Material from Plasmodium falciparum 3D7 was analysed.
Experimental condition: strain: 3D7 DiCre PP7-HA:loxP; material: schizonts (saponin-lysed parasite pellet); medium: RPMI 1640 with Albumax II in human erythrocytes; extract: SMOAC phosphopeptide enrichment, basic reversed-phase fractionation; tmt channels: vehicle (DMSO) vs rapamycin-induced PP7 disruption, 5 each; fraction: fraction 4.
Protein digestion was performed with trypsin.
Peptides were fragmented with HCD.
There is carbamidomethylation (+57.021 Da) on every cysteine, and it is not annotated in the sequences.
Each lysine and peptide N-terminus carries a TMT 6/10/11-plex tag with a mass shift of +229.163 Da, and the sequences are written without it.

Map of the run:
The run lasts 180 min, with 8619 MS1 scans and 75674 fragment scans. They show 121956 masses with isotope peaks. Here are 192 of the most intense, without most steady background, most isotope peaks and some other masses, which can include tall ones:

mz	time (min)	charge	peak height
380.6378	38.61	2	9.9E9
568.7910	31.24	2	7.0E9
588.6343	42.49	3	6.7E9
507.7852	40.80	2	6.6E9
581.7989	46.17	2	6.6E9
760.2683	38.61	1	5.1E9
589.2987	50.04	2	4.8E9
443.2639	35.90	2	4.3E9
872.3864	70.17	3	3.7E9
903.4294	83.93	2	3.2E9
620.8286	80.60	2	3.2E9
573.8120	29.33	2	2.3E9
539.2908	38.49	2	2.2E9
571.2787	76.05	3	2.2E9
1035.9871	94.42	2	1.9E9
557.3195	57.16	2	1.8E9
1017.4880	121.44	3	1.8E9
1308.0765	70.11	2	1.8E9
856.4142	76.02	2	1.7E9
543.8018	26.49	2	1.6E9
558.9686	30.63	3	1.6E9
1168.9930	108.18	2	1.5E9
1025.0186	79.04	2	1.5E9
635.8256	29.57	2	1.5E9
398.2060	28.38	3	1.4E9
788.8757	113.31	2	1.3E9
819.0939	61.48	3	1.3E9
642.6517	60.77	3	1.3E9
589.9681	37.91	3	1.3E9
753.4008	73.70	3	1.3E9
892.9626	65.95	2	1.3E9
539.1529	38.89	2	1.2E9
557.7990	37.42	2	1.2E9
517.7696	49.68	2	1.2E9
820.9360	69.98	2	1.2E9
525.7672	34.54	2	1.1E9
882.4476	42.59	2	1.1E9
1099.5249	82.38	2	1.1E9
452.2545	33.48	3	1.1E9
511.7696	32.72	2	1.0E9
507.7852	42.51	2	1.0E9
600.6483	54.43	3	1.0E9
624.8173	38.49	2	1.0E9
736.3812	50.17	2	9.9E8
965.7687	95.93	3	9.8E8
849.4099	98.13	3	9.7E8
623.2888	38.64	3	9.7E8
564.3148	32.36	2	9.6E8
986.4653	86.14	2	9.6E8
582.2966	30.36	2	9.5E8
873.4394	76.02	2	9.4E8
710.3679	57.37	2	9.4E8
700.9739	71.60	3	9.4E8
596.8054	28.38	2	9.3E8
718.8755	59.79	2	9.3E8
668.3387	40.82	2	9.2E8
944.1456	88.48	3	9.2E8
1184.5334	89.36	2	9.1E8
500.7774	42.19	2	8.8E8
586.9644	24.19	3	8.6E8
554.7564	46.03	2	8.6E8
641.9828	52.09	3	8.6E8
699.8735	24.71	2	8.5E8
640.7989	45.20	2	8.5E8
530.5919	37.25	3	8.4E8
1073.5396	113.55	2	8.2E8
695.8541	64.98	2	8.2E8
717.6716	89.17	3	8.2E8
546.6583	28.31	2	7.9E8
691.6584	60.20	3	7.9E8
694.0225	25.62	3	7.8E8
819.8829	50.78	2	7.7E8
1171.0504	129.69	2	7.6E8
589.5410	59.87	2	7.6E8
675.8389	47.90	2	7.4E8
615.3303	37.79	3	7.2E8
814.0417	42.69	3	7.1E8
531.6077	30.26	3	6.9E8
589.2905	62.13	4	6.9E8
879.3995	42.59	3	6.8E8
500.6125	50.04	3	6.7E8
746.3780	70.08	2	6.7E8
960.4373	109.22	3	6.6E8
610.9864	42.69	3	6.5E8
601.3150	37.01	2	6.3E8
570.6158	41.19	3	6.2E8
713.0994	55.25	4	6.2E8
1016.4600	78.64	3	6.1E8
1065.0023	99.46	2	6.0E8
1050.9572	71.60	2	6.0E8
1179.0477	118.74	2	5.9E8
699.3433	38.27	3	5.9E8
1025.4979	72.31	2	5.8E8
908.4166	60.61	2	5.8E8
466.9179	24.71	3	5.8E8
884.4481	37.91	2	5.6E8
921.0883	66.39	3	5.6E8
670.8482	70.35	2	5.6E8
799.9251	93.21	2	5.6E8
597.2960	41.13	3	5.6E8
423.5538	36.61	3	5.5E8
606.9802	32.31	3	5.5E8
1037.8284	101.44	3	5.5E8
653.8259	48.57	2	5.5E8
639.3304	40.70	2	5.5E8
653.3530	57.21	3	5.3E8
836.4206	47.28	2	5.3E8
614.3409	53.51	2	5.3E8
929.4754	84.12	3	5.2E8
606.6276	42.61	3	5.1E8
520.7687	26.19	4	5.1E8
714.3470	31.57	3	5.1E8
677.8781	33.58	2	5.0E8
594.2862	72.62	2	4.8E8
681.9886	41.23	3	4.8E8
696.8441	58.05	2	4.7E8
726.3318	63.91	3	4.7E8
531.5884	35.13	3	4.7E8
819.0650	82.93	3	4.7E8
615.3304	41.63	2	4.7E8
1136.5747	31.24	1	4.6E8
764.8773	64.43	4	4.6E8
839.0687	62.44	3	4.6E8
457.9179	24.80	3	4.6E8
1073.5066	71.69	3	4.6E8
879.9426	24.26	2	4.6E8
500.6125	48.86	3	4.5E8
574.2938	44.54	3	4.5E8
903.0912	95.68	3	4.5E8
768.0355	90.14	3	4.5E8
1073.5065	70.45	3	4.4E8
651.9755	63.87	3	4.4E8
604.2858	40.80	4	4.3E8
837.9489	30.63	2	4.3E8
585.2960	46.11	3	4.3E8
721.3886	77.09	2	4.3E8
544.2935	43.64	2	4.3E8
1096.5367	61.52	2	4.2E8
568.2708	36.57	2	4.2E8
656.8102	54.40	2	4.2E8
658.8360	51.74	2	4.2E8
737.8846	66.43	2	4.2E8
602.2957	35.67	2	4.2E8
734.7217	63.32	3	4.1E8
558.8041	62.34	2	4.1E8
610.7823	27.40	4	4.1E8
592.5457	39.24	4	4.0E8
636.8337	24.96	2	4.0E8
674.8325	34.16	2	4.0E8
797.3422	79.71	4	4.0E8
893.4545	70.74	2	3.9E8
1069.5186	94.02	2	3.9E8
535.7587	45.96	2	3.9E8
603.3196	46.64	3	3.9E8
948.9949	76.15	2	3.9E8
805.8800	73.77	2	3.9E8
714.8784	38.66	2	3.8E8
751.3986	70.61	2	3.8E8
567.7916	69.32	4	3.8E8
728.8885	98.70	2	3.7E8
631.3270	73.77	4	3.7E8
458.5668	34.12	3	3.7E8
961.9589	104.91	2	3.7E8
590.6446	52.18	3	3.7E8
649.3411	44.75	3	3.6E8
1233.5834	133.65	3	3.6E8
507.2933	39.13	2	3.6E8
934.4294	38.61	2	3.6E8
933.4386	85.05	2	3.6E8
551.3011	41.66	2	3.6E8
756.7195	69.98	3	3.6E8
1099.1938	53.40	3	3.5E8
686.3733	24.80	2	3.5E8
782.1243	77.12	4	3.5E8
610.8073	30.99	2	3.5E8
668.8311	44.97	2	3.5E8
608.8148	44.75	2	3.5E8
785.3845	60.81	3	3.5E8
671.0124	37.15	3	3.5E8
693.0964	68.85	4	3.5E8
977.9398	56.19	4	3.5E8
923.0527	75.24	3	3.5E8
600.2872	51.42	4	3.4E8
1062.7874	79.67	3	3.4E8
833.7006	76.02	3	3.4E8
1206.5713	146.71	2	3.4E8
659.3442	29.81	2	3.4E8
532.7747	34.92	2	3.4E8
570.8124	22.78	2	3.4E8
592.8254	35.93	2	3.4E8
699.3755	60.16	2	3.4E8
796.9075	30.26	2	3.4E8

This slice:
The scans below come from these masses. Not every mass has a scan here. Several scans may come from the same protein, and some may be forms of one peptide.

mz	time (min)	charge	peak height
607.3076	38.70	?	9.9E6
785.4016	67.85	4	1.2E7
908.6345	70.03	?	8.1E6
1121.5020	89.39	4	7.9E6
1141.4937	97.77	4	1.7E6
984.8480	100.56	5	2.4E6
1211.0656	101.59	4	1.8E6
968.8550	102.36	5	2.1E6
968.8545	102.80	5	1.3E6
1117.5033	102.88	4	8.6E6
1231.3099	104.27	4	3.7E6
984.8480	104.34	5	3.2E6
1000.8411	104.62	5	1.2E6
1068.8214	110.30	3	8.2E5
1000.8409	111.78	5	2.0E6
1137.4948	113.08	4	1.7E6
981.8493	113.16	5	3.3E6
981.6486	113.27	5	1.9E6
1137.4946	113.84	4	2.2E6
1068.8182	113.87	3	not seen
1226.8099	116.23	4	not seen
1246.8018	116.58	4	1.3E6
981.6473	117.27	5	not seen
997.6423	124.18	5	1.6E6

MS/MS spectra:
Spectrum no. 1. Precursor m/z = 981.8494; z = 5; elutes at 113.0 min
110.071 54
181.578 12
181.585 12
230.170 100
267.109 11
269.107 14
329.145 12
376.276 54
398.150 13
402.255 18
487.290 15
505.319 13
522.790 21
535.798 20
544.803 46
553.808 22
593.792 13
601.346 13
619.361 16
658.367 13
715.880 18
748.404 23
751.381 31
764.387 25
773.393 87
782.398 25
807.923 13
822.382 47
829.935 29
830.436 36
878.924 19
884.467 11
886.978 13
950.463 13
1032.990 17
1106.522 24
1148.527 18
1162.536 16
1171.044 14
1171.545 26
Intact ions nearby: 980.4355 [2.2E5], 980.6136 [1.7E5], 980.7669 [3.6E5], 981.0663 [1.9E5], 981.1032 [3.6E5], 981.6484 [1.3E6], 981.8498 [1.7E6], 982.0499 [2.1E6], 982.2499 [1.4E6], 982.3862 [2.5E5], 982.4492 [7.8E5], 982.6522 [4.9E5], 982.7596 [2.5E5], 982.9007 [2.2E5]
Call: KSETS(ph)DINDDLINVDMHEFSNNEKDES(ph)SDENEK picked at isotope +1 (about even, 55%) / KSET(ph)SDINDDLINVDMHEFSNNEKDES(ph)SDENEK picked at isotope +1 (less likely, 20%) / KS(ph)ETSDINDDLINVDMHEFSNNEKDES(ph)SDENEK picked at isotope +1 (less likely, 5%) / KSETS(ph)DINDDLINVDMHEFS(ph)NNEKDESSDENEK picked at isotope +1 (less likely, 5%)
The fragments leave the site open.
Fragment matches (top candidate):
110.071: imm(H)
230.170: tag ion
267.109: HE internal
269.107: MH internal
329.145: NVD internal
376.276: y_1
398.150: MHE internal
402.255: b_3++
487.290: b_5-H3PO4++
505.319: y_2
544.803: b_6-H3PO4++
593.792: b_6++
601.346: y_3-H2O
619.361: y_3
658.367: b_8-H3PO4++
715.880: b_9-H3PO4++
748.404: y_4
773.393: b_10-H3PO4++
822.382: b_10++
829.935: b_11-H3PO4++
830.436: b_11-H3PO4++ 13C
878.924: b_11++
950.463: y_6
1032.990: y_14-H3PO4++
1106.522: y_15-H3PO4++
1148.527: y_8-H3PO4
1171.044: y_16-H3PO4++
1171.545: y_16-H3PO4++ 13C

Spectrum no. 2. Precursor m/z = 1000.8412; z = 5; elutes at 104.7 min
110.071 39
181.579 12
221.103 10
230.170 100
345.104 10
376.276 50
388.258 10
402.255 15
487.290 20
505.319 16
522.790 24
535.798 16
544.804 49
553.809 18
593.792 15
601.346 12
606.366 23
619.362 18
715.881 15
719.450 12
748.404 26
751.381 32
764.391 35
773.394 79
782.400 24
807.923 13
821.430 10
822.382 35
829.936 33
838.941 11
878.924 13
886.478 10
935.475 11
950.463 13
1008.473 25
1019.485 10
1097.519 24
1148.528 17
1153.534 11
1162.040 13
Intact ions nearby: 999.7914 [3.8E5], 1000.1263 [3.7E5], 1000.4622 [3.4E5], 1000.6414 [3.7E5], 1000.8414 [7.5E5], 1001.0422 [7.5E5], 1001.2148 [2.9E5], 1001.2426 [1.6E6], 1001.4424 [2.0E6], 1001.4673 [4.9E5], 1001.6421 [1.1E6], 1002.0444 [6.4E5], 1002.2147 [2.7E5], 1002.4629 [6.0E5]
Call: KSETS(ph)DINDDLINVDM(ox)HEFS(ph)NNEKDES(ph)SDENEK (about even, 55%) / KSET(ph)SDINDDLINVDM(ox)HEFS(ph)NNEKDES(ph)SDENEK (less likely, 20%) / KS(ph)ETSDINDDLINVDM(ox)HEFS(ph)NNEKDES(ph)SDENEK (less likely, 5%)
The fragments leave the site open.
Fragment matches (top candidate):
110.071: imm(H)
230.170: tag ion
345.104: NDD internal
376.276: y_1
402.255: b_3++
487.290: b_5-H3PO4++
505.319: y_2
544.804: b_6-H3PO4++
593.792: b_6++
601.346: y_3-H2O
619.362: y_3
715.881: b_9-H3PO4++
748.404: y_4
773.394: b_10-H3PO4++
822.382: b_10++
829.936: b_11-H3PO4++
878.924: b_11++
886.478: b_12-H3PO4++
935.475: b_12++
950.463: y_6
1019.485: y_7-H3PO4
1148.528: y_8-H3PO4

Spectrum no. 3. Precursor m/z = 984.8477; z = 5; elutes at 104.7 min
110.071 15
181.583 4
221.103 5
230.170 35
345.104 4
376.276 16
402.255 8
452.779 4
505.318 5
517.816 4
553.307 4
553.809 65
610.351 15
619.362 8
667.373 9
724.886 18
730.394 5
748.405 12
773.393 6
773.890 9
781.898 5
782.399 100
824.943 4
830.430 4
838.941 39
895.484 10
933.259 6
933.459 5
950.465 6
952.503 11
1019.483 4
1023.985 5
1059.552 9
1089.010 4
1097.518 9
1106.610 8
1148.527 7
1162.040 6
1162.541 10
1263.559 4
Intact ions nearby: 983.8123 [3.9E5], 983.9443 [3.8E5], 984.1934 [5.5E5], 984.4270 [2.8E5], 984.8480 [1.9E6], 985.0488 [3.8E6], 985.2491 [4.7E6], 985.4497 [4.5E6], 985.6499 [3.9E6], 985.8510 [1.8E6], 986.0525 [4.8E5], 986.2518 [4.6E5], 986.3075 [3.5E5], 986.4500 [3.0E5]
Call: KSETSDINDDLINVDM(ox)HEFS(ph)NNEKDES(ph)SDENEK (highly likely, 90%) / KSETSDINDDLINVDM(ox)HEFS(ph)NNEKDESS(ph)DENEK (less likely, 5%)
The fragments leave the site open.
Fragment matches (top candidate):
110.071: imm(H)
230.170: tag ion
345.104: NDD internal
376.276: y_1
402.255: b_3++
452.779: b_4++
505.318: y_2
553.809: b_6++
610.351: b_7++
619.362: y_3
667.373: b_8++
724.886: b_9++
730.394: y_4-H2O
748.405: y_4
773.393: b_10-H2O++
773.890: b_10-NH3++
782.399: b_10++
830.430: b_11-NH3++
838.941: b_11++
895.484: b_12++
950.465: y_6
952.503: b_13++
1019.483: y_7-H3PO4
1059.552: b_15++
1106.610: b_6
1148.527: y_8-H3PO4
1263.559: y_9-H3PO4

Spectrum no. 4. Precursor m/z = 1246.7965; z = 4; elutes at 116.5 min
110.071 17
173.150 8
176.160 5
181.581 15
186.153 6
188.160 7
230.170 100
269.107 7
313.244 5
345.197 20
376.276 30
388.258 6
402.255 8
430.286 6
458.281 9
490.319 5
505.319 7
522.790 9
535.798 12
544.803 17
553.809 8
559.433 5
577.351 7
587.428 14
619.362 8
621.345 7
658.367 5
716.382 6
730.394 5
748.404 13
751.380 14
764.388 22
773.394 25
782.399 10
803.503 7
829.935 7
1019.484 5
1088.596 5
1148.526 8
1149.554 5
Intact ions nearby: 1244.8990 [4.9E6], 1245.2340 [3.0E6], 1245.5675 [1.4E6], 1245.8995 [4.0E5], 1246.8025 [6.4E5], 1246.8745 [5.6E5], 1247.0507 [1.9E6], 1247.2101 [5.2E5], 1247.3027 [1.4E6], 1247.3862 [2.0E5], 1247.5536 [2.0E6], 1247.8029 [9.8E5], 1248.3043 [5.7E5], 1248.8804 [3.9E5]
Call: KSETS(ph)DINDDLINVDMHEFS(ph)NNEKDES(ph)SDENEK (less likely, 35%) / KSETS(ph)DINDDLINVDMHEFS(ph)NNEKDESS(ph)DENEK (less likely, 25%) / KSET(ph)SDINDDLINVDMHEFS(ph)NNEKDES(ph)SDENEK (less likely, 15%) / KSET(ph)SDINDDLINVDMHEFS(ph)NNEKDESS(ph)DENEK (less likely, 10%)
The fragments leave the site open.
Fragment matches (top candidate):
110.071: imm(H)
230.170: tag ion
376.276: y_1
402.255: b_3++
505.319: y_2
544.803: b_6-H3PO4++
559.433: a_1
587.428: b_1
619.362: y_3
658.367: b_8-H3PO4++
716.382: NEKD internal
730.394: y_4-H2O
748.404: y_4
773.394: b_10-H3PO4++
803.503: b_3
829.935: b_11-H3PO4++
1019.484: y_7-H3PO4
1088.596: b_6-H3PO4
1148.526: y_8-H3PO4

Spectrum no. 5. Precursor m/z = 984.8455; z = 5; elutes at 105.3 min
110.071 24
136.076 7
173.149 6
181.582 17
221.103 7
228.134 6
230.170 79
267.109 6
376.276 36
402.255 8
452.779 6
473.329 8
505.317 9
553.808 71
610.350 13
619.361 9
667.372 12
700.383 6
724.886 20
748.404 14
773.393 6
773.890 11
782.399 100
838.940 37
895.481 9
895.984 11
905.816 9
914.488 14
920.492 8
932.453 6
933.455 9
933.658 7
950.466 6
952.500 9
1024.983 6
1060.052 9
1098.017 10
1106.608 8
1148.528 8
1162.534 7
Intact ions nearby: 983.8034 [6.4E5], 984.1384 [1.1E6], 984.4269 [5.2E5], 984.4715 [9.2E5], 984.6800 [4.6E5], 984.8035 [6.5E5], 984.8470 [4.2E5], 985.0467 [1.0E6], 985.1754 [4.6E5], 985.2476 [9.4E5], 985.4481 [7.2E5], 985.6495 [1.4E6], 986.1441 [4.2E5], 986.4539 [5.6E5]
Same precursor as scan 3. The peaks in common include scan 3's b_11++, b_12++, b_13++, y_1, y_2, y_3, y_4 and y_6.
Call: KSETSDINDDLINVDM(ox)HEFS(ph)NNEKDES(ph)SDENEK (about even, 60%) / KSETSDINDDLINVDM(ox)HEFS(ph)NNEKDESS(ph)DENEK (less likely, 30%)
The fragments leave the site open.
Fragment matches (top candidate):
110.071: imm(H)
228.134: IN internal
230.170: tag ion
267.109: HE internal
376.276: y_1
402.255: b_3++
452.779: b_4++
505.317: y_2
553.808: b_6++
610.350: b_7++
619.361: y_3
667.372: b_8++
724.886: b_9++
748.404: y_4
773.393: b_10-H2O++
773.890: b_10-NH3++
782.399: b_10++
838.940: b_11++
895.481: b_12++
895.984: b_12++ 13C
932.453: y_6-H2O
950.466: y_6
952.500: b_13++
1106.608: b_6
1148.528: y_8-H3PO4

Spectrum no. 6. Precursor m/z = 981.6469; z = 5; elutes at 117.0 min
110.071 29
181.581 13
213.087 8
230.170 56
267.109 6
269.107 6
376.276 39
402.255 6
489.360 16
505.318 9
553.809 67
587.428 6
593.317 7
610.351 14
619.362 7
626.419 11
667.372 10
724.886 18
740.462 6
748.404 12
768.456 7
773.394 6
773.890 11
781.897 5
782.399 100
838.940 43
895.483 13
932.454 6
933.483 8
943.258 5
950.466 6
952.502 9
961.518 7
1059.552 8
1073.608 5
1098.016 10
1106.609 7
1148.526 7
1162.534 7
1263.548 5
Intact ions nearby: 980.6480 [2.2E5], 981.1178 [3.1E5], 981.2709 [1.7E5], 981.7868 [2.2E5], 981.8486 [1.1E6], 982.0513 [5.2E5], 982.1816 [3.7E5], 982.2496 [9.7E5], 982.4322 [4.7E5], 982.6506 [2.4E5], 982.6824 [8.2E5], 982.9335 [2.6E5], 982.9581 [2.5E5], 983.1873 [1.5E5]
Relative to scan 3, this peptide measures about 16.00 Da lighter. The peaks in common include scan 3's b_12++, b_13++, b_15++, y_1, y_2, y_3, y_4 and y_6.
Call: KSETSDINDDLINVDMHEFS(ph)NNEKDES(ph)SDENEK (more likely than not, 65%) / KSETSDINDDLINVDMHEFS(ph)NNEKDESS(ph)DENEK (less likely, 35%)
The fragments leave the site open.
Fragment matches (top candidate):
110.071: imm(H)
230.170: tag ion
267.109: HE internal
269.107: MH internal
376.276: y_1
402.255: b_3++
505.318: y_2
553.809: b_6++
587.428: b_1
610.351: b_7++
619.362: y_3
667.372: b_8++
724.886: b_9++
748.404: y_4
773.394: b_10-H2O++
773.890: b_10-NH3++
782.399: b_10++
838.940: b_11++
895.483: b_12++
932.454: y_6-H2O
950.466: y_6
952.502: b_13++
1059.552: b_15++
1106.609: b_6
1148.526: y_8-H3PO4
1263.548: y_9-H3PO4

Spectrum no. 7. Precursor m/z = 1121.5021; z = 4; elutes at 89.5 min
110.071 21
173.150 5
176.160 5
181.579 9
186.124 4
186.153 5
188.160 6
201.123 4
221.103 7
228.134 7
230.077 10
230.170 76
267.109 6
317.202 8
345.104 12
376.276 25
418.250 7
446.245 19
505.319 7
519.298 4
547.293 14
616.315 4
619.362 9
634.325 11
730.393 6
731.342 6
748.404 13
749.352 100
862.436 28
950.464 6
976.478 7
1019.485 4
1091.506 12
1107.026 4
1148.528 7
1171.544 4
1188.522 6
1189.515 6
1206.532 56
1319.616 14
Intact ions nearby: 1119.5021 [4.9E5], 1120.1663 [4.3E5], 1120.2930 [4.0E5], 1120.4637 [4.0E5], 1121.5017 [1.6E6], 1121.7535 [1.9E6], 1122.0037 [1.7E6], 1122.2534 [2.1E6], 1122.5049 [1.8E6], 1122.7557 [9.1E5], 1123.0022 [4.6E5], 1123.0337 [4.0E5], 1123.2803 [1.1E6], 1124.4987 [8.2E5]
Relative to scan 3, the neutral mass is about 437.22 Da lighter. The peaks in common include scan 3's y_1, y_2, y_3, y_4 and y_6.
Call: SETSDINDDLINVDM(ox)HEFSNNEKDES(ph)SDENEK (highly likely, 85%) / SETSDINDDLINVDM(ox)HEFS(ph)NNEKDESSDENEK (less likely, 5%) / SETSDINDDLINVDM(ox)HEFSNNEKDESS(ph)DENEK (less likely, 5%)
The fragments leave the site open.
Fragment matches (top candidate):
110.071: imm(H)
228.134: IN internal
230.077: ND internal
230.170: tag ion
267.109: HE internal
317.202: b_1
345.104: NDD internal
376.276: y_1
418.250: a_2
446.245: b_2
505.319: y_2
519.298: a_3
547.293: b_3
616.315: b_4-H2O
619.362: y_3
634.325: b_4
730.393: y_4-H2O
731.342: b_5-H2O
748.404: y_4
749.352: b_5
862.436: b_6
950.464: y_6
976.478: b_7
1019.485: y_7-H3PO4
1091.506: b_8
1148.528: y_8-H3PO4
1188.522: b_9-H2O
1189.515: b_9-NH3
1206.532: b_9
1319.616: b_10

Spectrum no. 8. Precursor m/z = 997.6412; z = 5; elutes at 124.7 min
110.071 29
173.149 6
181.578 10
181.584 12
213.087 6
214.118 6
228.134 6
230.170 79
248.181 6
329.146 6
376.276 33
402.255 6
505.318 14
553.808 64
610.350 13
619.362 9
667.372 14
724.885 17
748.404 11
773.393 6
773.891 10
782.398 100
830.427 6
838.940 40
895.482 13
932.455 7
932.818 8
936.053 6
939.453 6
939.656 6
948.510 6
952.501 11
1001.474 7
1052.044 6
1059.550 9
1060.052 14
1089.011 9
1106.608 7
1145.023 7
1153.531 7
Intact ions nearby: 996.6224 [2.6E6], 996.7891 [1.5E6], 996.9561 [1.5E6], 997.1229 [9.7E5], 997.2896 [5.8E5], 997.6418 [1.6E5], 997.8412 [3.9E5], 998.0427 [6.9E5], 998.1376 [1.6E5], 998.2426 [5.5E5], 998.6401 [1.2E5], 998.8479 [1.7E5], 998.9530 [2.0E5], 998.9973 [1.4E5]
Compared with scan 3, this peptide measures about 63.97 Da heavier. Shared peaks include scan 3's b_11++, b_12++, b_13++, b_15++, y_1, y_2, y_3 and y_4.
Call: KSETSDINDDLINVDMHEFS(ph)NNEKDES(ph)S(ph)DENEK (more likely than not, 75%)
Fragment matches:
110.071: imm(H)
214.118: NV internal
228.134: IN internal
230.170: tag ion
329.146: NVD internal
376.276: y_1
402.255: b_3++
505.318: y_2
553.808: b_6++
610.350: b_7++
619.362: y_3
667.372: b_8++
724.885: b_9++
748.404: y_4
773.393: b_10-H2O++
773.891: b_10-NH3++
782.398: b_10++
830.427: b_11-NH3++
838.940: b_11++
895.482: b_12++
932.455: y_6-H3PO4
952.501: b_13++
1059.550: b_15++
1060.052: b_15++ 13C
1106.608: b_6

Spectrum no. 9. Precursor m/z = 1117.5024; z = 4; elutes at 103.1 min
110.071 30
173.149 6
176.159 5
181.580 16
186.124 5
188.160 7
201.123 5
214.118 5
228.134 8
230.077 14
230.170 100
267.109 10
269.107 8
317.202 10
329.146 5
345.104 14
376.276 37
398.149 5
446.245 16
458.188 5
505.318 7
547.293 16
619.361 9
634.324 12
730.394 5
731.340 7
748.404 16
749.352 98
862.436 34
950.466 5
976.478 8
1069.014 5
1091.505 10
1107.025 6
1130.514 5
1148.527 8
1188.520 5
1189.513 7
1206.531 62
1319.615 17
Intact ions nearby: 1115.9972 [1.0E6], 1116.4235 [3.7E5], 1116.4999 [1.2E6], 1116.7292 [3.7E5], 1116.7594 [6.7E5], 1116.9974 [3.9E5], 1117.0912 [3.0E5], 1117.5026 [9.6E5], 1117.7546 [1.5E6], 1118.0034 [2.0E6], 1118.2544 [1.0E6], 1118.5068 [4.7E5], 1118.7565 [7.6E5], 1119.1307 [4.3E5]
Against scan 7, this peptide measures about 16.00 Da lighter. Shared peaks include scan 7's b_8, b_9, b_10, y_1, y_2, y_3, y_4 and y_6.
Call: SETSDINDDLINVDMHEFSNNEKDES(ph)SDENEK (more likely than not, 75%) / SETSDINDDLINVDMHEFS(ph)NNEKDESSDENEK (less likely, 20%)
The fragments leave the site open.
Fragment matches (top candidate):
110.071: imm(H)
186.124: NV-CO internal
214.118: NV internal
228.134: IN internal
230.077: ND internal
230.170: tag ion
267.109: HE internal
269.107: MH internal
317.202: b_1
329.146: NVD internal
345.104: NDD internal
376.276: y_1
398.149: MHE internal
446.245: b_2
458.188: DIND internal
505.318: y_2
547.293: b_3
619.361: y_3
634.324: b_4
730.394: y_4-H2O
731.340: b_5-H2O
748.404: y_4
749.352: b_5
862.436: b_6
950.466: y_6
976.478: b_7
1091.505: b_8
1148.527: y_8-H3PO4
1188.520: b_9-H2O
1189.513: b_9-NH3
1206.531: b_9
1319.615: b_10

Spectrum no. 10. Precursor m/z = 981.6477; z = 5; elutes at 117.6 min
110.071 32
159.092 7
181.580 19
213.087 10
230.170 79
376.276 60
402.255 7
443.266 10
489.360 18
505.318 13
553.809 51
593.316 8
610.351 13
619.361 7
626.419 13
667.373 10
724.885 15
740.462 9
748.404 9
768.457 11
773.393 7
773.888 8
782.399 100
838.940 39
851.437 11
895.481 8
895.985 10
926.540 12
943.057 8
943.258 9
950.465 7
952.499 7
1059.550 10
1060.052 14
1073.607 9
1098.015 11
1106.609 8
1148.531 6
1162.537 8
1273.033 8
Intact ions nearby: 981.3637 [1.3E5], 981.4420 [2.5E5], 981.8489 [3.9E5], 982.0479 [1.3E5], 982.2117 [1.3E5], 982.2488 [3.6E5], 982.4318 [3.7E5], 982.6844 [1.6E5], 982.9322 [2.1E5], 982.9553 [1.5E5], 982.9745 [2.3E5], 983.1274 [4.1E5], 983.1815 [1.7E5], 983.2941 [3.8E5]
Against scan 3, this peptide measures about 16.00 Da lighter. Shared peaks include that scan's b_12++, b_13++, b_15++, y_1, y_2, y_3, y_4 and y_6.
Call: KSETSDINDDLINVDMHEFS(ph)NNEKDES(ph)SDENEK (highly likely, 85%) / KSETSDINDDLINVDMHEFS(ph)NNEKDESS(ph)DENEK (less likely, 10%)
The fragments leave the site open.
Fragment matches (top candidate):
110.071: imm(H)
230.170: tag ion
376.276: y_1
402.255: b_3++
505.318: y_2
553.809: b_6++
610.351: b_7++
619.361: y_3
667.373: b_8++
724.885: b_9++
748.404: y_4
773.393: b_10-H2O++
773.888: b_10-NH3++
782.399: b_10++
838.940: b_11++
895.481: b_12++
895.985: b_12++ 13C
950.465: y_6
952.499: b_13++
1059.550: b_15++
1060.052: b_15++ 13C
1106.609: b_6
1148.531: y_8-H3PO4

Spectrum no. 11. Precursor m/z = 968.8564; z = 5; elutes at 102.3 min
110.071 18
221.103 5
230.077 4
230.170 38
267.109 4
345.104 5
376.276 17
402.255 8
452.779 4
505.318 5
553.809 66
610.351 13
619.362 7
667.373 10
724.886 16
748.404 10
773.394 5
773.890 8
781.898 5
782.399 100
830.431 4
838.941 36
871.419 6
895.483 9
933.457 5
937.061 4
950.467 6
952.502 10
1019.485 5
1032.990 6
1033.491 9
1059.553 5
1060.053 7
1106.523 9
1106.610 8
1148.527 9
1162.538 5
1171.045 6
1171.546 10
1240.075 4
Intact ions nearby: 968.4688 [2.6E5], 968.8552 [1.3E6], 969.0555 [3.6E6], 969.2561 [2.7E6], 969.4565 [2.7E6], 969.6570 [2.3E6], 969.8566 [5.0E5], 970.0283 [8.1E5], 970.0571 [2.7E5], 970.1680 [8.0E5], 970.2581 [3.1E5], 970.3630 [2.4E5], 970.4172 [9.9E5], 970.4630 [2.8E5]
Against scan 3, the neutral mass is about 79.96 Da lighter. Recurring here: scan 3's b_12++, b_13++, b_15++, y_1, y_2, y_3, y_4 and y_6.
Call: KSETSDINDDLINVDM(ox)HEFSNNEKDES(ph)SDENEK (more likely than not, 80%) / KSETSDINDDLINVDM(ox)HEFSNNEKDESS(ph)DENEK (less likely, 10%) / KSETSDINDDLINVDM(ox)HEFS(ph)NNEKDESSDENEK (less likely, 5%)
The fragments leave the site open.
Fragment matches (top candidate):
110.071: imm(H)
230.077: ND internal
230.170: tag ion
267.109: HE internal
345.104: NDD internal
376.276: y_1
402.255: b_3++
452.779: b_4++
505.318: y_2
553.809: b_6++
610.351: b_7++
619.362: y_3
667.373: b_8++
724.886: b_9++
748.404: y_4
773.394: b_10-H2O++
773.890: b_10-NH3++
782.399: b_10++
830.431: b_11-NH3++
838.941: b_11++
895.483: b_12++
950.467: y_6
952.502: b_13++
1019.485: y_7-H3PO4
1032.990: y_14-H3PO4++
1033.491: y_14-H3PO4++ 13C
1059.553: b_15++
1060.053: b_15++ 13C
1106.523: y_15-H3PO4++
1106.610: b_6
1148.527: y_8-H3PO4
1171.045: y_16-H3PO4++
1171.546: y_16-H3PO4++ 13C

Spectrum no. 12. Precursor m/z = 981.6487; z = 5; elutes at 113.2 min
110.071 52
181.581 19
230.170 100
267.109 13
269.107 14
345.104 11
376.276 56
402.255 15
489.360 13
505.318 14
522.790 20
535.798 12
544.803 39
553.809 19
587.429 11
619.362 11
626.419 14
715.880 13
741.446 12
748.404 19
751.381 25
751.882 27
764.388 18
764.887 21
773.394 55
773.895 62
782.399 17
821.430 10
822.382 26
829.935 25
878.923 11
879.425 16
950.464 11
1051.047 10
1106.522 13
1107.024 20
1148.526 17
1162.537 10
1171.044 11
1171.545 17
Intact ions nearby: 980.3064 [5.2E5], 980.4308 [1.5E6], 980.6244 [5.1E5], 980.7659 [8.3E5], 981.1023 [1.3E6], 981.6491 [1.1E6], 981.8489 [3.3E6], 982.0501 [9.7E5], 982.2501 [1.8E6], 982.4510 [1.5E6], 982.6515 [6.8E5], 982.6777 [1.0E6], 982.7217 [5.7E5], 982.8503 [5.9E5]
Call: KSETS(ph)DINDDLINVDMHEFSNNEKDES(ph)SDENEK (about even, 45%) / KSET(ph)SDINDDLINVDMHEFSNNEKDES(ph)SDENEK (less likely, 20%) / KSETS(ph)DINDDLINVDMHEFS(ph)NNEKDESSDENEK (less likely, 5%) / KS(ph)ETSDINDDLINVDMHEFSNNEKDES(ph)SDENEK (less likely, 5%)
The fragments leave the site open.
Fragment matches (top candidate):
110.071: imm(H)
230.170: tag ion
267.109: HE internal
269.107: MH internal
345.104: NDD internal
376.276: y_1
402.255: b_3++
505.318: y_2
544.803: b_6-H3PO4++
587.429: b_1
619.362: y_3
715.880: b_9-H3PO4++
748.404: y_4
773.394: b_10-H3PO4++
773.895: b_10-H3PO4++ 13C
822.382: b_10++
829.935: b_11-H3PO4++
878.923: b_11++
879.425: b_11++ 13C
950.464: y_6
1106.522: y_15-H3PO4++
1107.024: y_15-H3PO4++ 13C
1148.526: y_8-H3PO4
1171.044: y_16-H3PO4++
1171.545: y_16-H3PO4++ 13C

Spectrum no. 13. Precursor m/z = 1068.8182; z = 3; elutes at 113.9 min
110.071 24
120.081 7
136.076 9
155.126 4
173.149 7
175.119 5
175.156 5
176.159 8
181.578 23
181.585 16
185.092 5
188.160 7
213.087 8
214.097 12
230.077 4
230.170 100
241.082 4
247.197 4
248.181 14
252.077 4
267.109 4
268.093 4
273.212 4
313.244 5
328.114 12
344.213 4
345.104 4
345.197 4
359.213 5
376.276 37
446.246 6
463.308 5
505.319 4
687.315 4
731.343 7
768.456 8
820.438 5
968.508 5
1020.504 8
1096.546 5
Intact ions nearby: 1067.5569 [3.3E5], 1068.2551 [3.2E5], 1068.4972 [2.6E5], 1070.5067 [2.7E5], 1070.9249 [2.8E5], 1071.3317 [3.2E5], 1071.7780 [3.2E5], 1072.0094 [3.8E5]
Relative to scan 7, the neutral mass is about 1278.55 Da lighter. The peaks in common include scan 7's b_2, y_1 and y_2.
Call: SETS(ph)DINDDLINVDMHEFSNNEK (more likely than not, 70%) / SET(ph)SDINDDLINVDMHEFSNNEK (less likely, 20%)
The fragments leave the site open.
Fragment matches (top candidate):
110.071: imm(H)
120.081: imm(F)
230.170: tag ion
345.104: NDD internal
376.276: y_1
446.246: b_2
505.319: y_2
731.343: b_5-H3PO4
820.438: y_5
1096.546: y_7

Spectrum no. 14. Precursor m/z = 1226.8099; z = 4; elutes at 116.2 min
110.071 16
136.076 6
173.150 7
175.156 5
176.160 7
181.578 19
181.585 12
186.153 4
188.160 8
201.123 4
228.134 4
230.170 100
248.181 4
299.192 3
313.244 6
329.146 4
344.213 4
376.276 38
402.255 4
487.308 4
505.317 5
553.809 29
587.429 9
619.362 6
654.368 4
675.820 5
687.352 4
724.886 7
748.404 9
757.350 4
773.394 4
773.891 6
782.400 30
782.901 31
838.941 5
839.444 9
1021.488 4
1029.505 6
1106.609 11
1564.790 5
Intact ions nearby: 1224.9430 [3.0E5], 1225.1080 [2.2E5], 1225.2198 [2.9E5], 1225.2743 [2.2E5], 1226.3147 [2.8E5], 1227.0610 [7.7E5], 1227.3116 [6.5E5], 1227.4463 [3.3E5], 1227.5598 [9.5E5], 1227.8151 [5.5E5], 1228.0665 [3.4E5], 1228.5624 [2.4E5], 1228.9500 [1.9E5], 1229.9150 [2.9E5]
Call: KSETSDINDDLINVDMHEFSNNEKDES(ph)S(ph)DENEK (less likely, 35%) / KSETSDINDDLINVDMHEFS(ph)NNEKDES(ph)SDENEK (less likely, 30%) / KSETSDINDDLINVDMHEFS(ph)NNEKDESS(ph)DENEK (less likely, 25%)
The fragments leave the site open.
Fragment matches (top candidate):
110.071: imm(H)
228.134: IN internal
230.170: tag ion
329.146: NVD internal
376.276: y_1
402.255: b_3++
487.308: y_2-H2O
505.317: y_2
553.809: b_6++
587.429: b_1
619.362: y_3
724.886: b_9++
748.404: y_4
773.394: b_10-H2O++
773.891: b_10-NH3++
782.400: b_10++
782.901: b_10++ 13C
838.941: b_11++
839.444: b_11++ 13C
1106.609: b_6

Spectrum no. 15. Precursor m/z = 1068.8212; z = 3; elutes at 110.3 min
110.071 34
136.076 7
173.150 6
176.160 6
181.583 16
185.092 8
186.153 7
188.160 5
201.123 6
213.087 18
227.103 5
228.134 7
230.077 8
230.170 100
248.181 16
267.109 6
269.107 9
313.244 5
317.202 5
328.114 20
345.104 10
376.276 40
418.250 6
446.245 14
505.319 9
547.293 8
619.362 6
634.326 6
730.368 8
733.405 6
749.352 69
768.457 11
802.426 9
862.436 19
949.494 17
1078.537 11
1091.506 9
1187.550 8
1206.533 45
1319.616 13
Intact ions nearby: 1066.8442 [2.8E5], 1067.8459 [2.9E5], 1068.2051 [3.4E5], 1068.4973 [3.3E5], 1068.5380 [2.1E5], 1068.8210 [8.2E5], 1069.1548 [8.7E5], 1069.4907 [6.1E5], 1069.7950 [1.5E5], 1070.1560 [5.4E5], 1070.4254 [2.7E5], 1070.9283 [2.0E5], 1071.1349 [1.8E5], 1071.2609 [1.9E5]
Compared with scan 10, the neutral mass is about 1699.76 Da lighter. Shared peaks include that scan's y_1, y_2 and y_3.
Call: SETSDINDDLINVDMHEFS(ph)NNEK (almost certain, 99%)
Fragment matches:
110.071: imm(H)
228.134: IN internal
230.077: ND internal
230.170: tag ion
267.109: HE internal
269.107: MH internal
317.202: b_1
345.104: NDD internal
376.276: y_1
418.250: a_2
446.245: b_2
505.319: y_2
547.293: b_3
619.362: y_3
634.326: b_4
733.405: y_4
749.352: b_5
802.426: y_5-H3PO4
862.436: b_6
949.494: y_6-H3PO4
1078.537: y_7-H3PO4
1091.506: b_8
1187.550: b_19-H3PO4++
1206.533: b_9
1319.616: b_10

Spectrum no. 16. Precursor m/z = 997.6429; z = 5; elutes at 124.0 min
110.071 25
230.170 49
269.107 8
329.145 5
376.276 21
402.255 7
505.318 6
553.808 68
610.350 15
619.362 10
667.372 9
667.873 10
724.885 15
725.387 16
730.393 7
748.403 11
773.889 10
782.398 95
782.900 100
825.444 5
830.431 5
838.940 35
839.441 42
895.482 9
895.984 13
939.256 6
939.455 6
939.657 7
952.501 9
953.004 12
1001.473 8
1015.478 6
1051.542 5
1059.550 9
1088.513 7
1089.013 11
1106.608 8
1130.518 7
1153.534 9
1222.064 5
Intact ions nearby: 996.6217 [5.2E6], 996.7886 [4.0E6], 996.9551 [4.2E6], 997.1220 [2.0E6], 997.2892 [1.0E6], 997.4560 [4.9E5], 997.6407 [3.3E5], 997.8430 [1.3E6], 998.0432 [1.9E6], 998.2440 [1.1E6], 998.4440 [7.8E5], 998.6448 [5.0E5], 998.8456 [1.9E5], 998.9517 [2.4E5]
Relative to scan 10, the neutral mass is about 79.98 Da heavier. The peaks in common include that scan's b_11++, b_12++, b_13++, b_15++, y_1, y_2, y_3 and y_4.
Call: KSETSDINDDLINVDMHEFS(ph)NNEKDES(ph)S(ph)DENEK (more likely than not, 75%)
Fragment matches:
110.071: imm(H)
230.170: tag ion
269.107: MH internal
329.145: NVD internal
376.276: y_1
402.255: b_3++
505.318: y_2
553.808: b_6++
610.350: b_7++
619.362: y_3
667.372: b_8++
667.873: b_8++ 13C
724.885: b_9++
725.387: b_9++ 13C
730.393: y_4-H2O
748.403: y_4
773.889: b_10-NH3++
782.398: b_10++
782.900: b_10++ 13C
830.431: b_11-NH3++
838.940: b_11++
839.441: b_11++ 13C
895.482: b_12++
895.984: b_12++ 13C
952.501: b_13++
953.004: b_13++ 13C
1059.550: b_15++
1106.608: b_6

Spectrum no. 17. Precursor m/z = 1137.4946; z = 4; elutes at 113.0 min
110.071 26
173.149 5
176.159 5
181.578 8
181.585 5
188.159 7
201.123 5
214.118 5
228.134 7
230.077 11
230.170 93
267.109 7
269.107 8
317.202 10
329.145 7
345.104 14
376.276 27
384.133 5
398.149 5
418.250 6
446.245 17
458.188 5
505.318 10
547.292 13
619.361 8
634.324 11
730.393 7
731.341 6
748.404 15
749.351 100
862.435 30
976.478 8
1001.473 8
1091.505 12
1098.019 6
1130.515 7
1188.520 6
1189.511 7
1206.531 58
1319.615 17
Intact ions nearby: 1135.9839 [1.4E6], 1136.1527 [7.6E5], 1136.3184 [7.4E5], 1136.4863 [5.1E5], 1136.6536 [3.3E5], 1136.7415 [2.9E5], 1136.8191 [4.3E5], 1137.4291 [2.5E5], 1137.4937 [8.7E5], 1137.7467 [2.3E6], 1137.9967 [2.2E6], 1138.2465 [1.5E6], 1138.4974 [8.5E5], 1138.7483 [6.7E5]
Call: SETSDINDDLINVDMHEFS(ph)NNEKDES(ph)SDENEK (less likely, 35%) / SETSDINDDLINVDMHEFSNNEKDES(ph)S(ph)DENEK (less likely, 25%) / SETSDINDDLINVDMHEFS(ph)NNEKDESS(ph)DENEK (less likely, 25%)
The fragments leave the site open.
Fragment matches (top candidate):
110.071: imm(H)
214.118: NV internal
228.134: IN internal
230.077: ND internal
230.170: tag ion
267.109: HE internal
269.107: MH internal
317.202: b_1
329.145: NVD internal
345.104: NDD internal
376.276: y_1
384.133: DMH internal
398.149: MHE internal
418.250: a_2
446.245: b_2
458.188: DIND internal
505.318: y_2
547.292: b_3
619.361: y_3
634.324: b_4
730.393: y_4-H2O
731.341: b_5-H2O
748.404: y_4
749.351: b_5
862.435: b_6
976.478: b_7
1091.505: b_8
1188.520: b_9-H2O
1189.511: b_9-NH3
1206.531: b_9
1319.615: b_10

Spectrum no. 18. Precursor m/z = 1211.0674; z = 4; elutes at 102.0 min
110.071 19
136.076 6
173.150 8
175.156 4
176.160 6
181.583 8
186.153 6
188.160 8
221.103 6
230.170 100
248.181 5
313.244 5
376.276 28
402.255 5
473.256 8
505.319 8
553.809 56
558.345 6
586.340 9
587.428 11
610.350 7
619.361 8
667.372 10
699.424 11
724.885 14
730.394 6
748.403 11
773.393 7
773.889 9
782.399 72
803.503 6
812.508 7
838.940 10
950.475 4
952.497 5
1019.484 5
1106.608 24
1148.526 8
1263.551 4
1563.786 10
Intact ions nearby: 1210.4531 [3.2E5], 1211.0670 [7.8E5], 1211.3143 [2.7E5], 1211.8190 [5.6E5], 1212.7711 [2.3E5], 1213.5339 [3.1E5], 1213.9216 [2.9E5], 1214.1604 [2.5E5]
Call: KSETSDINDDLINVDM(ox)HEFSNNEKDES(ph)SDENEK picked at isotope +1 (more likely than not, 80%) / KSETSDINDDLINVDM(ox)HEFSNNEKDESS(ph)DENEK picked at isotope +1 (less likely, 15%)
The fragments leave the site open.
Fragment matches (top candidate):
110.071: imm(H)
230.170: tag ion
376.276: y_1
402.255: b_3++
505.319: y_2
553.809: b_6++
587.428: b_1
610.350: b_7++
619.361: y_3
667.372: b_8++
724.885: b_9++
730.394: y_4-H2O
748.403: y_4
773.393: b_10-H2O++
773.889: b_10-NH3++
782.399: b_10++
803.503: b_3
838.940: b_11++
952.497: b_13++
1019.484: y_7-H3PO4
1106.608: b_6
1148.526: y_8-H3PO4
1263.551: y_9-H3PO4
1563.786: b_10

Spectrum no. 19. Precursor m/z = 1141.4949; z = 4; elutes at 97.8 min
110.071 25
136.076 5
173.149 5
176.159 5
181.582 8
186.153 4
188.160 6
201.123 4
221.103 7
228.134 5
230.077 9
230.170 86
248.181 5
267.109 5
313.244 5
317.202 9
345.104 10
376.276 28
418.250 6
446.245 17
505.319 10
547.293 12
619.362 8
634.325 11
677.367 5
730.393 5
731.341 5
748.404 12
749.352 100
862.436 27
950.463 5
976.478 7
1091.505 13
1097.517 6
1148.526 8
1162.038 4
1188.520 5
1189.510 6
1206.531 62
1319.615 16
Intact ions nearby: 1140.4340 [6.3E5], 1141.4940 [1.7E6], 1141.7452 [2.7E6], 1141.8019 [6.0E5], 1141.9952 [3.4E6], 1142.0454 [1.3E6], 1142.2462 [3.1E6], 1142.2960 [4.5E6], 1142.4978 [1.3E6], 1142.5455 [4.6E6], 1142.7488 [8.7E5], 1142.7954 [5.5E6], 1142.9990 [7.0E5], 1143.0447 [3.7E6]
Against scan 7, the neutral mass is about 79.97 Da heavier. Recurring here: that scan's b_8, b_9, b_10, y_1, y_2, y_3, y_4 and y_6.
Call: SETSDINDDLINVDM(ox)HEFS(ph)NNEKDES(ph)SDENEK (highly likely, 90%) / SETSDINDDLINVDM(ox)HEFS(ph)NNEKDESS(ph)DENEK (less likely, 5%)
The fragments leave the site open.
Fragment matches (top candidate):
110.071: imm(H)
228.134: IN internal
230.077: ND internal
230.170: tag ion
267.109: HE internal
317.202: b_1
345.104: NDD internal
376.276: y_1
418.250: a_2
446.245: b_2
505.319: y_2
547.293: b_3
619.362: y_3
634.325: b_4
730.393: y_4-H2O
731.341: b_5-H2O
748.404: y_4
749.352: b_5
862.436: b_6
950.463: y_6
976.478: b_7
1091.505: b_8
1148.526: y_8-H3PO4
1188.520: b_9-H2O
1189.510: b_9-NH3
1206.531: b_9
1319.615: b_10

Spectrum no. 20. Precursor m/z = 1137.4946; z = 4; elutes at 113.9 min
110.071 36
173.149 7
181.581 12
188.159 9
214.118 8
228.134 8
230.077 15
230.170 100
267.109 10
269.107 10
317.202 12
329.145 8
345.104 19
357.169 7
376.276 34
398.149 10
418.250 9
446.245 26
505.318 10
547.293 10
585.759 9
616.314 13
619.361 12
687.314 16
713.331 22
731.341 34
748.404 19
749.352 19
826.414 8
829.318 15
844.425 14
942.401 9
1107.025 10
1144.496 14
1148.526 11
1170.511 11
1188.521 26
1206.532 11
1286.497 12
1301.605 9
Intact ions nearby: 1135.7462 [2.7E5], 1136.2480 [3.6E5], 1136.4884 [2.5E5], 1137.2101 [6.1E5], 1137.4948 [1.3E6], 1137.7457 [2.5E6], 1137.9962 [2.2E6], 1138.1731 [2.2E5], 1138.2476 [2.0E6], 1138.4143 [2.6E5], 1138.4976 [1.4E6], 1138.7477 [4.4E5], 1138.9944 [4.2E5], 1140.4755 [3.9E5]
Call: SETS(ph)DINDDLINVDMHEFSNNEKDES(ph)SDENEK (about even, 40%) / SETS(ph)DINDDLINVDMHEFSNNEKDESS(ph)DENEK (less likely, 35%) / SETS(ph)DINDDLINVDMHEFS(ph)NNEKDESSDENEK (less likely, 10%)
The fragments leave the site open.
Fragment matches (top candidate):
110.071: imm(H)
214.118: NV internal
228.134: IN internal
230.077: ND internal
230.170: tag ion
267.109: HE internal
269.107: MH internal
317.202: b_1
329.145: NVD internal
345.104: NDD internal
376.276: y_1
398.149: MHE internal
418.250: a_2
446.245: b_2
505.318: y_2
547.293: b_3
616.314: b_4-H3PO4
619.361: y_3
731.341: b_5-H3PO4
748.404: y_4
829.318: b_5
844.425: b_6-H3PO4
942.401: b_6
1148.526: y_8-H3PO4
1188.521: b_9-H3PO4
1286.497: b_9
1301.605: b_10-H3PO4

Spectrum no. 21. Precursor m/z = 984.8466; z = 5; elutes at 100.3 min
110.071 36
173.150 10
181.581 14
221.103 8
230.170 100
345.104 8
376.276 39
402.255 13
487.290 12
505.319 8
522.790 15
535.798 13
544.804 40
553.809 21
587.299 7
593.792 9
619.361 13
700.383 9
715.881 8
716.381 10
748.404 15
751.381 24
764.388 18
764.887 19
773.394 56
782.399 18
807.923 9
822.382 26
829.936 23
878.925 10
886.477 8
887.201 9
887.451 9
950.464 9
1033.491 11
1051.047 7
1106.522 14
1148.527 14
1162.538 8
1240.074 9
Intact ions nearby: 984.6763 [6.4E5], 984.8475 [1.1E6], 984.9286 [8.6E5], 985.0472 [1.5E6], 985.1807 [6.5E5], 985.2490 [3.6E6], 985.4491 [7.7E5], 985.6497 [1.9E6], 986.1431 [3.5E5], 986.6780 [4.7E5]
Call: KSETS(ph)DINDDLINVDM(ox)HEFSNNEKDES(ph)SDENEK (about even, 45%) / KSET(ph)SDINDDLINVDM(ox)HEFSNNEKDES(ph)SDENEK (less likely, 20%) / KSETS(ph)DINDDLINVDM(ox)HEFS(ph)NNEKDESSDENEK (less likely, 10%) / KS(ph)ETSDINDDLINVDM(ox)HEFSNNEKDES(ph)SDENEK (less likely, 5%)
The fragments leave the site open.
Fragment matches (top candidate):
110.071: imm(H)
230.170: tag ion
345.104: NDD internal
376.276: y_1
402.255: b_3++
487.290: b_5-H3PO4++
505.319: y_2
544.804: b_6-H3PO4++
593.792: b_6++
619.361: y_3
715.881: b_9-H3PO4++
716.381: NEKD internal
748.404: y_4
773.394: b_10-H3PO4++
822.382: b_10++
829.936: b_11-H3PO4++
878.925: b_11++
886.477: b_12-H3PO4++
950.464: y_6
1106.522: y_15-H3PO4++
1148.527: y_8-H3PO4

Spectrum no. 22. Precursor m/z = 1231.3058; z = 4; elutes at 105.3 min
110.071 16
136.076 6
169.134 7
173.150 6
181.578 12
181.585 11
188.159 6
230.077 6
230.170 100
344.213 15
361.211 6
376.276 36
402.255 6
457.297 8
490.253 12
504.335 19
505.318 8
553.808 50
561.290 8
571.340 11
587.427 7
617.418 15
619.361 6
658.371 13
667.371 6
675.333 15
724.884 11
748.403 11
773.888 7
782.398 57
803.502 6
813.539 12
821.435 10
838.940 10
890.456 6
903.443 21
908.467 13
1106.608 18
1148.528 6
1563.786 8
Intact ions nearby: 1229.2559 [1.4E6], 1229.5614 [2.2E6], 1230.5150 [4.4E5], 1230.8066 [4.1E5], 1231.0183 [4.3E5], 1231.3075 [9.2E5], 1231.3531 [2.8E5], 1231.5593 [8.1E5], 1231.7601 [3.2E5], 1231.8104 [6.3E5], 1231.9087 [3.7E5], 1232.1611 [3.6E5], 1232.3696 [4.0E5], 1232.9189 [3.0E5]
Call: KSETSDINDDLINVDM(ox)HEFS(ph)NNEKDESS(ph)DENEK picked at isotope +2 (less likely, 20%) / KSETSDINDDLINVDM(ox)HEFS(ph)NNEKDES(ph)SDENEK picked at isotope +2 (less likely, 20%) / KSETSDINDDLINVDM(ox)HEFS(ph)NN(deam)EKDES(ph)SDENEK picked at isotope +1 (less likely, 20%) / KSETSDINDDLINVDM(ox)HEFS(ph)N(deam)NEKDES(ph)SDENEK picked at isotope +1 (less likely, 20%)
Fragment matches (top candidate):
110.071: imm(H)
230.077: ND internal
230.170: tag ion
376.276: y_1
402.255: b_3++
505.318: y_2
553.808: b_6++
587.427: b_1
619.361: y_3
658.371: b_8-H2O++
667.371: b_8++
724.884: b_9++
748.403: y_4
773.888: b_10-NH3++
782.398: b_10++
803.502: b_3
838.940: b_11++
1106.608: b_6
1148.528: y_8-H3PO4
1563.786: b_10

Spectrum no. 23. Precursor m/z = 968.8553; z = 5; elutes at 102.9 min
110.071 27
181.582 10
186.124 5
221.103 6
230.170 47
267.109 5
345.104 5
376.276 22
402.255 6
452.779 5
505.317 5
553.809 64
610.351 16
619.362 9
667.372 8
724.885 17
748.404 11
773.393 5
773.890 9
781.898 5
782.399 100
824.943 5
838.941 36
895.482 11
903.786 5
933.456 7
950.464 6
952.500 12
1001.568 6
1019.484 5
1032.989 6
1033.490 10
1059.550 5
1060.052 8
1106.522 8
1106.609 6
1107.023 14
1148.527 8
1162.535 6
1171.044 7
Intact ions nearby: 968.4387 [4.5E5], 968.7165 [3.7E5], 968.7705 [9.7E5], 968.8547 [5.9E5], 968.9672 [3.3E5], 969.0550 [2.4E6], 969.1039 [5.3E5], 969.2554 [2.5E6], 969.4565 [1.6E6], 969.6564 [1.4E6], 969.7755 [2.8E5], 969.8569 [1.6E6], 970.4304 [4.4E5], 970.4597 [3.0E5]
Compared with scan 3, this peptide measures about 79.96 Da lighter. Recurring here: scan 3's b_12++, b_13++, b_15++, y_1, y_2, y_3, y_4 and y_6.
Call: KSETSDINDDLINVDM(ox)HEFSNNEKDES(ph)SDENEK (highly likely, 85%) / KSETSDINDDLINVDM(ox)HEFSNNEKDESS(ph)DENEK (less likely, 10%) / KSETSDINDDLINVDM(ox)HEFS(ph)NNEKDESSDENEK (less likely, 5%)
The fragments leave the site open.
Fragment matches (top candidate):
110.071: imm(H)
230.170: tag ion
267.109: HE internal
345.104: NDD internal
376.276: y_1
402.255: b_3++
452.779: b_4++
505.317: y_2
553.809: b_6++
610.351: b_7++
619.362: y_3
667.372: b_8++
724.885: b_9++
748.404: y_4
773.393: b_10-H2O++
773.890: b_10-NH3++
782.399: b_10++
838.941: b_11++
895.482: b_12++
950.464: y_6
952.500: b_13++
1019.484: y_7-H3PO4
1032.989: y_14-H3PO4++
1033.490: y_14-H3PO4++ 13C
1059.550: b_15++
1060.052: b_15++ 13C
1106.522: y_15-H3PO4++
1106.609: b_6
1107.023: y_15-H3PO4++ 13C
1148.527: y_8-H3PO4
1171.044: y_16-H3PO4++

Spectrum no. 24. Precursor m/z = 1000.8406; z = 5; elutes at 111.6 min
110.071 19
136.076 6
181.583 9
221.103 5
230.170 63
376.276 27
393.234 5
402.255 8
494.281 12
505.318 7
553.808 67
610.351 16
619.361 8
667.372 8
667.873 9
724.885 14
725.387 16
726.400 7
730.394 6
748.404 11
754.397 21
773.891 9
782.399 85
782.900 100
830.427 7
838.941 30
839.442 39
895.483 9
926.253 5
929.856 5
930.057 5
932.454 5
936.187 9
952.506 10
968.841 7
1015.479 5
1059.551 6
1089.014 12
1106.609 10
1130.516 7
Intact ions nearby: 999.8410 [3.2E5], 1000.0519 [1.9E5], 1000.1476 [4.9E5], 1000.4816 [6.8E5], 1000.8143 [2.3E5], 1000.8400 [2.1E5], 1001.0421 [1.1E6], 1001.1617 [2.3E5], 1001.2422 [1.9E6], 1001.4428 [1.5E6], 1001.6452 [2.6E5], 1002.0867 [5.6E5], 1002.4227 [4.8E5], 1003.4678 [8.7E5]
Relative to scan 3, this peptide measures about 79.96 Da heavier. Shared peaks include scan 3's b_11++, b_12++, b_13++, b_15++, y_1, y_2, y_3 and y_4.
Call: KSETSDINDDLINVDM(ox)HEFS(ph)NNEKDES(ph)S(ph)DENEK (more likely than not, 75%)
Fragment matches:
110.071: imm(H)
230.170: tag ion
376.276: y_1
402.255: b_3++
505.318: y_2
553.808: b_6++
610.351: b_7++
619.361: y_3
667.372: b_8++
667.873: b_8++ 13C
724.885: b_9++
725.387: b_9++ 13C
730.394: y_4-H2O
748.404: y_4
773.891: b_10-NH3++
782.399: b_10++
782.900: b_10++ 13C
830.427: b_11-NH3++
838.941: b_11++
839.442: b_11++ 13C
895.483: b_12++
932.454: y_6-H3PO4
952.506: b_13++
1059.551: b_15++
1106.609: b_6

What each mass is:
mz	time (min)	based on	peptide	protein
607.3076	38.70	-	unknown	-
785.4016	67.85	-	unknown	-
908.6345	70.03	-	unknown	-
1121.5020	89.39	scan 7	SETSDINDDLINVDM(ox)HEFSNNEKDES(ph)SDENEK (site uncertain)	GPCR-like receptor SR25 (Q8IBW3)
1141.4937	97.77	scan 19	SETSDINDDLINVDM(ox)HEFS(ph)NNEKDES(ph)SDENEK (site uncertain)	GPCR-like receptor SR25 (Q8IBW3)
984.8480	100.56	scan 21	KSETS(ph)DINDDLINVDM(ox)HEFSNNEKDES(ph)SDENEK (only a guess)	GPCR-like receptor SR25 (Q8IBW3), if the peptide is right
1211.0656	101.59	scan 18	KSETSDINDDLINVDM(ox)HEFSNNEKDES(ph)SDENEK picked at isotope +1 (site uncertain)	GPCR-like receptor SR25 (Q8IBW3)
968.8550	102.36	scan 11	KSETSDINDDLINVDM(ox)HEFSNNEKDES(ph)SDENEK (site uncertain)	GPCR-like receptor SR25 (Q8IBW3)
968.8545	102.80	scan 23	KSETSDINDDLINVDM(ox)HEFSNNEKDES(ph)SDENEK (site uncertain)	GPCR-like receptor SR25 (Q8IBW3)
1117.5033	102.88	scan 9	SETSDINDDLINVDMHEFSNNEKDES(ph)SDENEK (site uncertain)	GPCR-like receptor SR25 (Q8IBW3)
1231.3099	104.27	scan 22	KSETSDINDDLINVDM(ox)HEFS(ph)NNEKDESS(ph)DENEK picked at isotope +2 (only a guess)	GPCR-like receptor SR25 (Q8IBW3), if the peptide is right
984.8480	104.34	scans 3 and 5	KSETSDINDDLINVDM(ox)HEFS(ph)NNEKDES(ph)SDENEK (site uncertain)	GPCR-like receptor SR25 (Q8IBW3)
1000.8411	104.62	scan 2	KSETS(ph)DINDDLINVDM(ox)HEFS(ph)NNEKDES(ph)SDENEK (site uncertain)	GPCR-like receptor SR25 (Q8IBW3)
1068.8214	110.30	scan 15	SETSDINDDLINVDMHEFS(ph)NNEK	GPCR-like receptor SR25 (Q8IBW3)
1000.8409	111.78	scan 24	KSETSDINDDLINVDM(ox)HEFS(ph)NNEKDES(ph)S(ph)DENEK (uncertain)	GPCR-like receptor SR25 (Q8IBW3), if the peptide is right
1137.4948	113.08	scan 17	SETSDINDDLINVDMHEFS(ph)NNEKDES(ph)SDENEK (site uncertain)	GPCR-like receptor SR25 (Q8IBW3)
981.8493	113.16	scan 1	KSETS(ph)DINDDLINVDMHEFSNNEKDES(ph)SDENEK picked at isotope +1 (site uncertain)	GPCR-like receptor SR25 (Q8IBW3)
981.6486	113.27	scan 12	KSETS(ph)DINDDLINVDMHEFSNNEKDES(ph)SDENEK (only a guess)	GPCR-like receptor SR25 (Q8IBW3), if the peptide is right
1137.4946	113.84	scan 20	SETS(ph)DINDDLINVDMHEFSNNEKDES(ph)SDENEK (site uncertain)	GPCR-like receptor SR25 (Q8IBW3)
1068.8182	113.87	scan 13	SETS(ph)DINDDLINVDMHEFSNNEK (site uncertain)	GPCR-like receptor SR25 (Q8IBW3)
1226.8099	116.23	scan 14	KSETSDINDDLINVDMHEFSNNEKDES(ph)S(ph)DENEK (site uncertain)	GPCR-like receptor SR25 (Q8IBW3)
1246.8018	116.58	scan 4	KSETS(ph)DINDDLINVDMHEFS(ph)NNEKDES(ph)SDENEK (site uncertain)	GPCR-like receptor SR25 (Q8IBW3)
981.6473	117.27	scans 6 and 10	KSETSDINDDLINVDMHEFS(ph)NNEKDES(ph)SDENEK (site uncertain)	GPCR-like receptor SR25 (Q8IBW3)
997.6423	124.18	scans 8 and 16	KSETSDINDDLINVDMHEFS(ph)NNEKDES(ph)S(ph)DENEK (uncertain)	GPCR-like receptor SR25 (Q8IBW3), if the peptide is right

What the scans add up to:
- Scans 1, 2, 3, 4, 5, 6, 7, 9, 10, 11, 13, 14, 15, 17, 18, 19, 20 and 23: 3 peptides of GPCR-like receptor SR25 (PF3D7_0713400, Q8IBW3). These scans cover residues 81-113 of its 357 residues. Scans 8, 12, 16, 21, 22 and 24 may belong here too.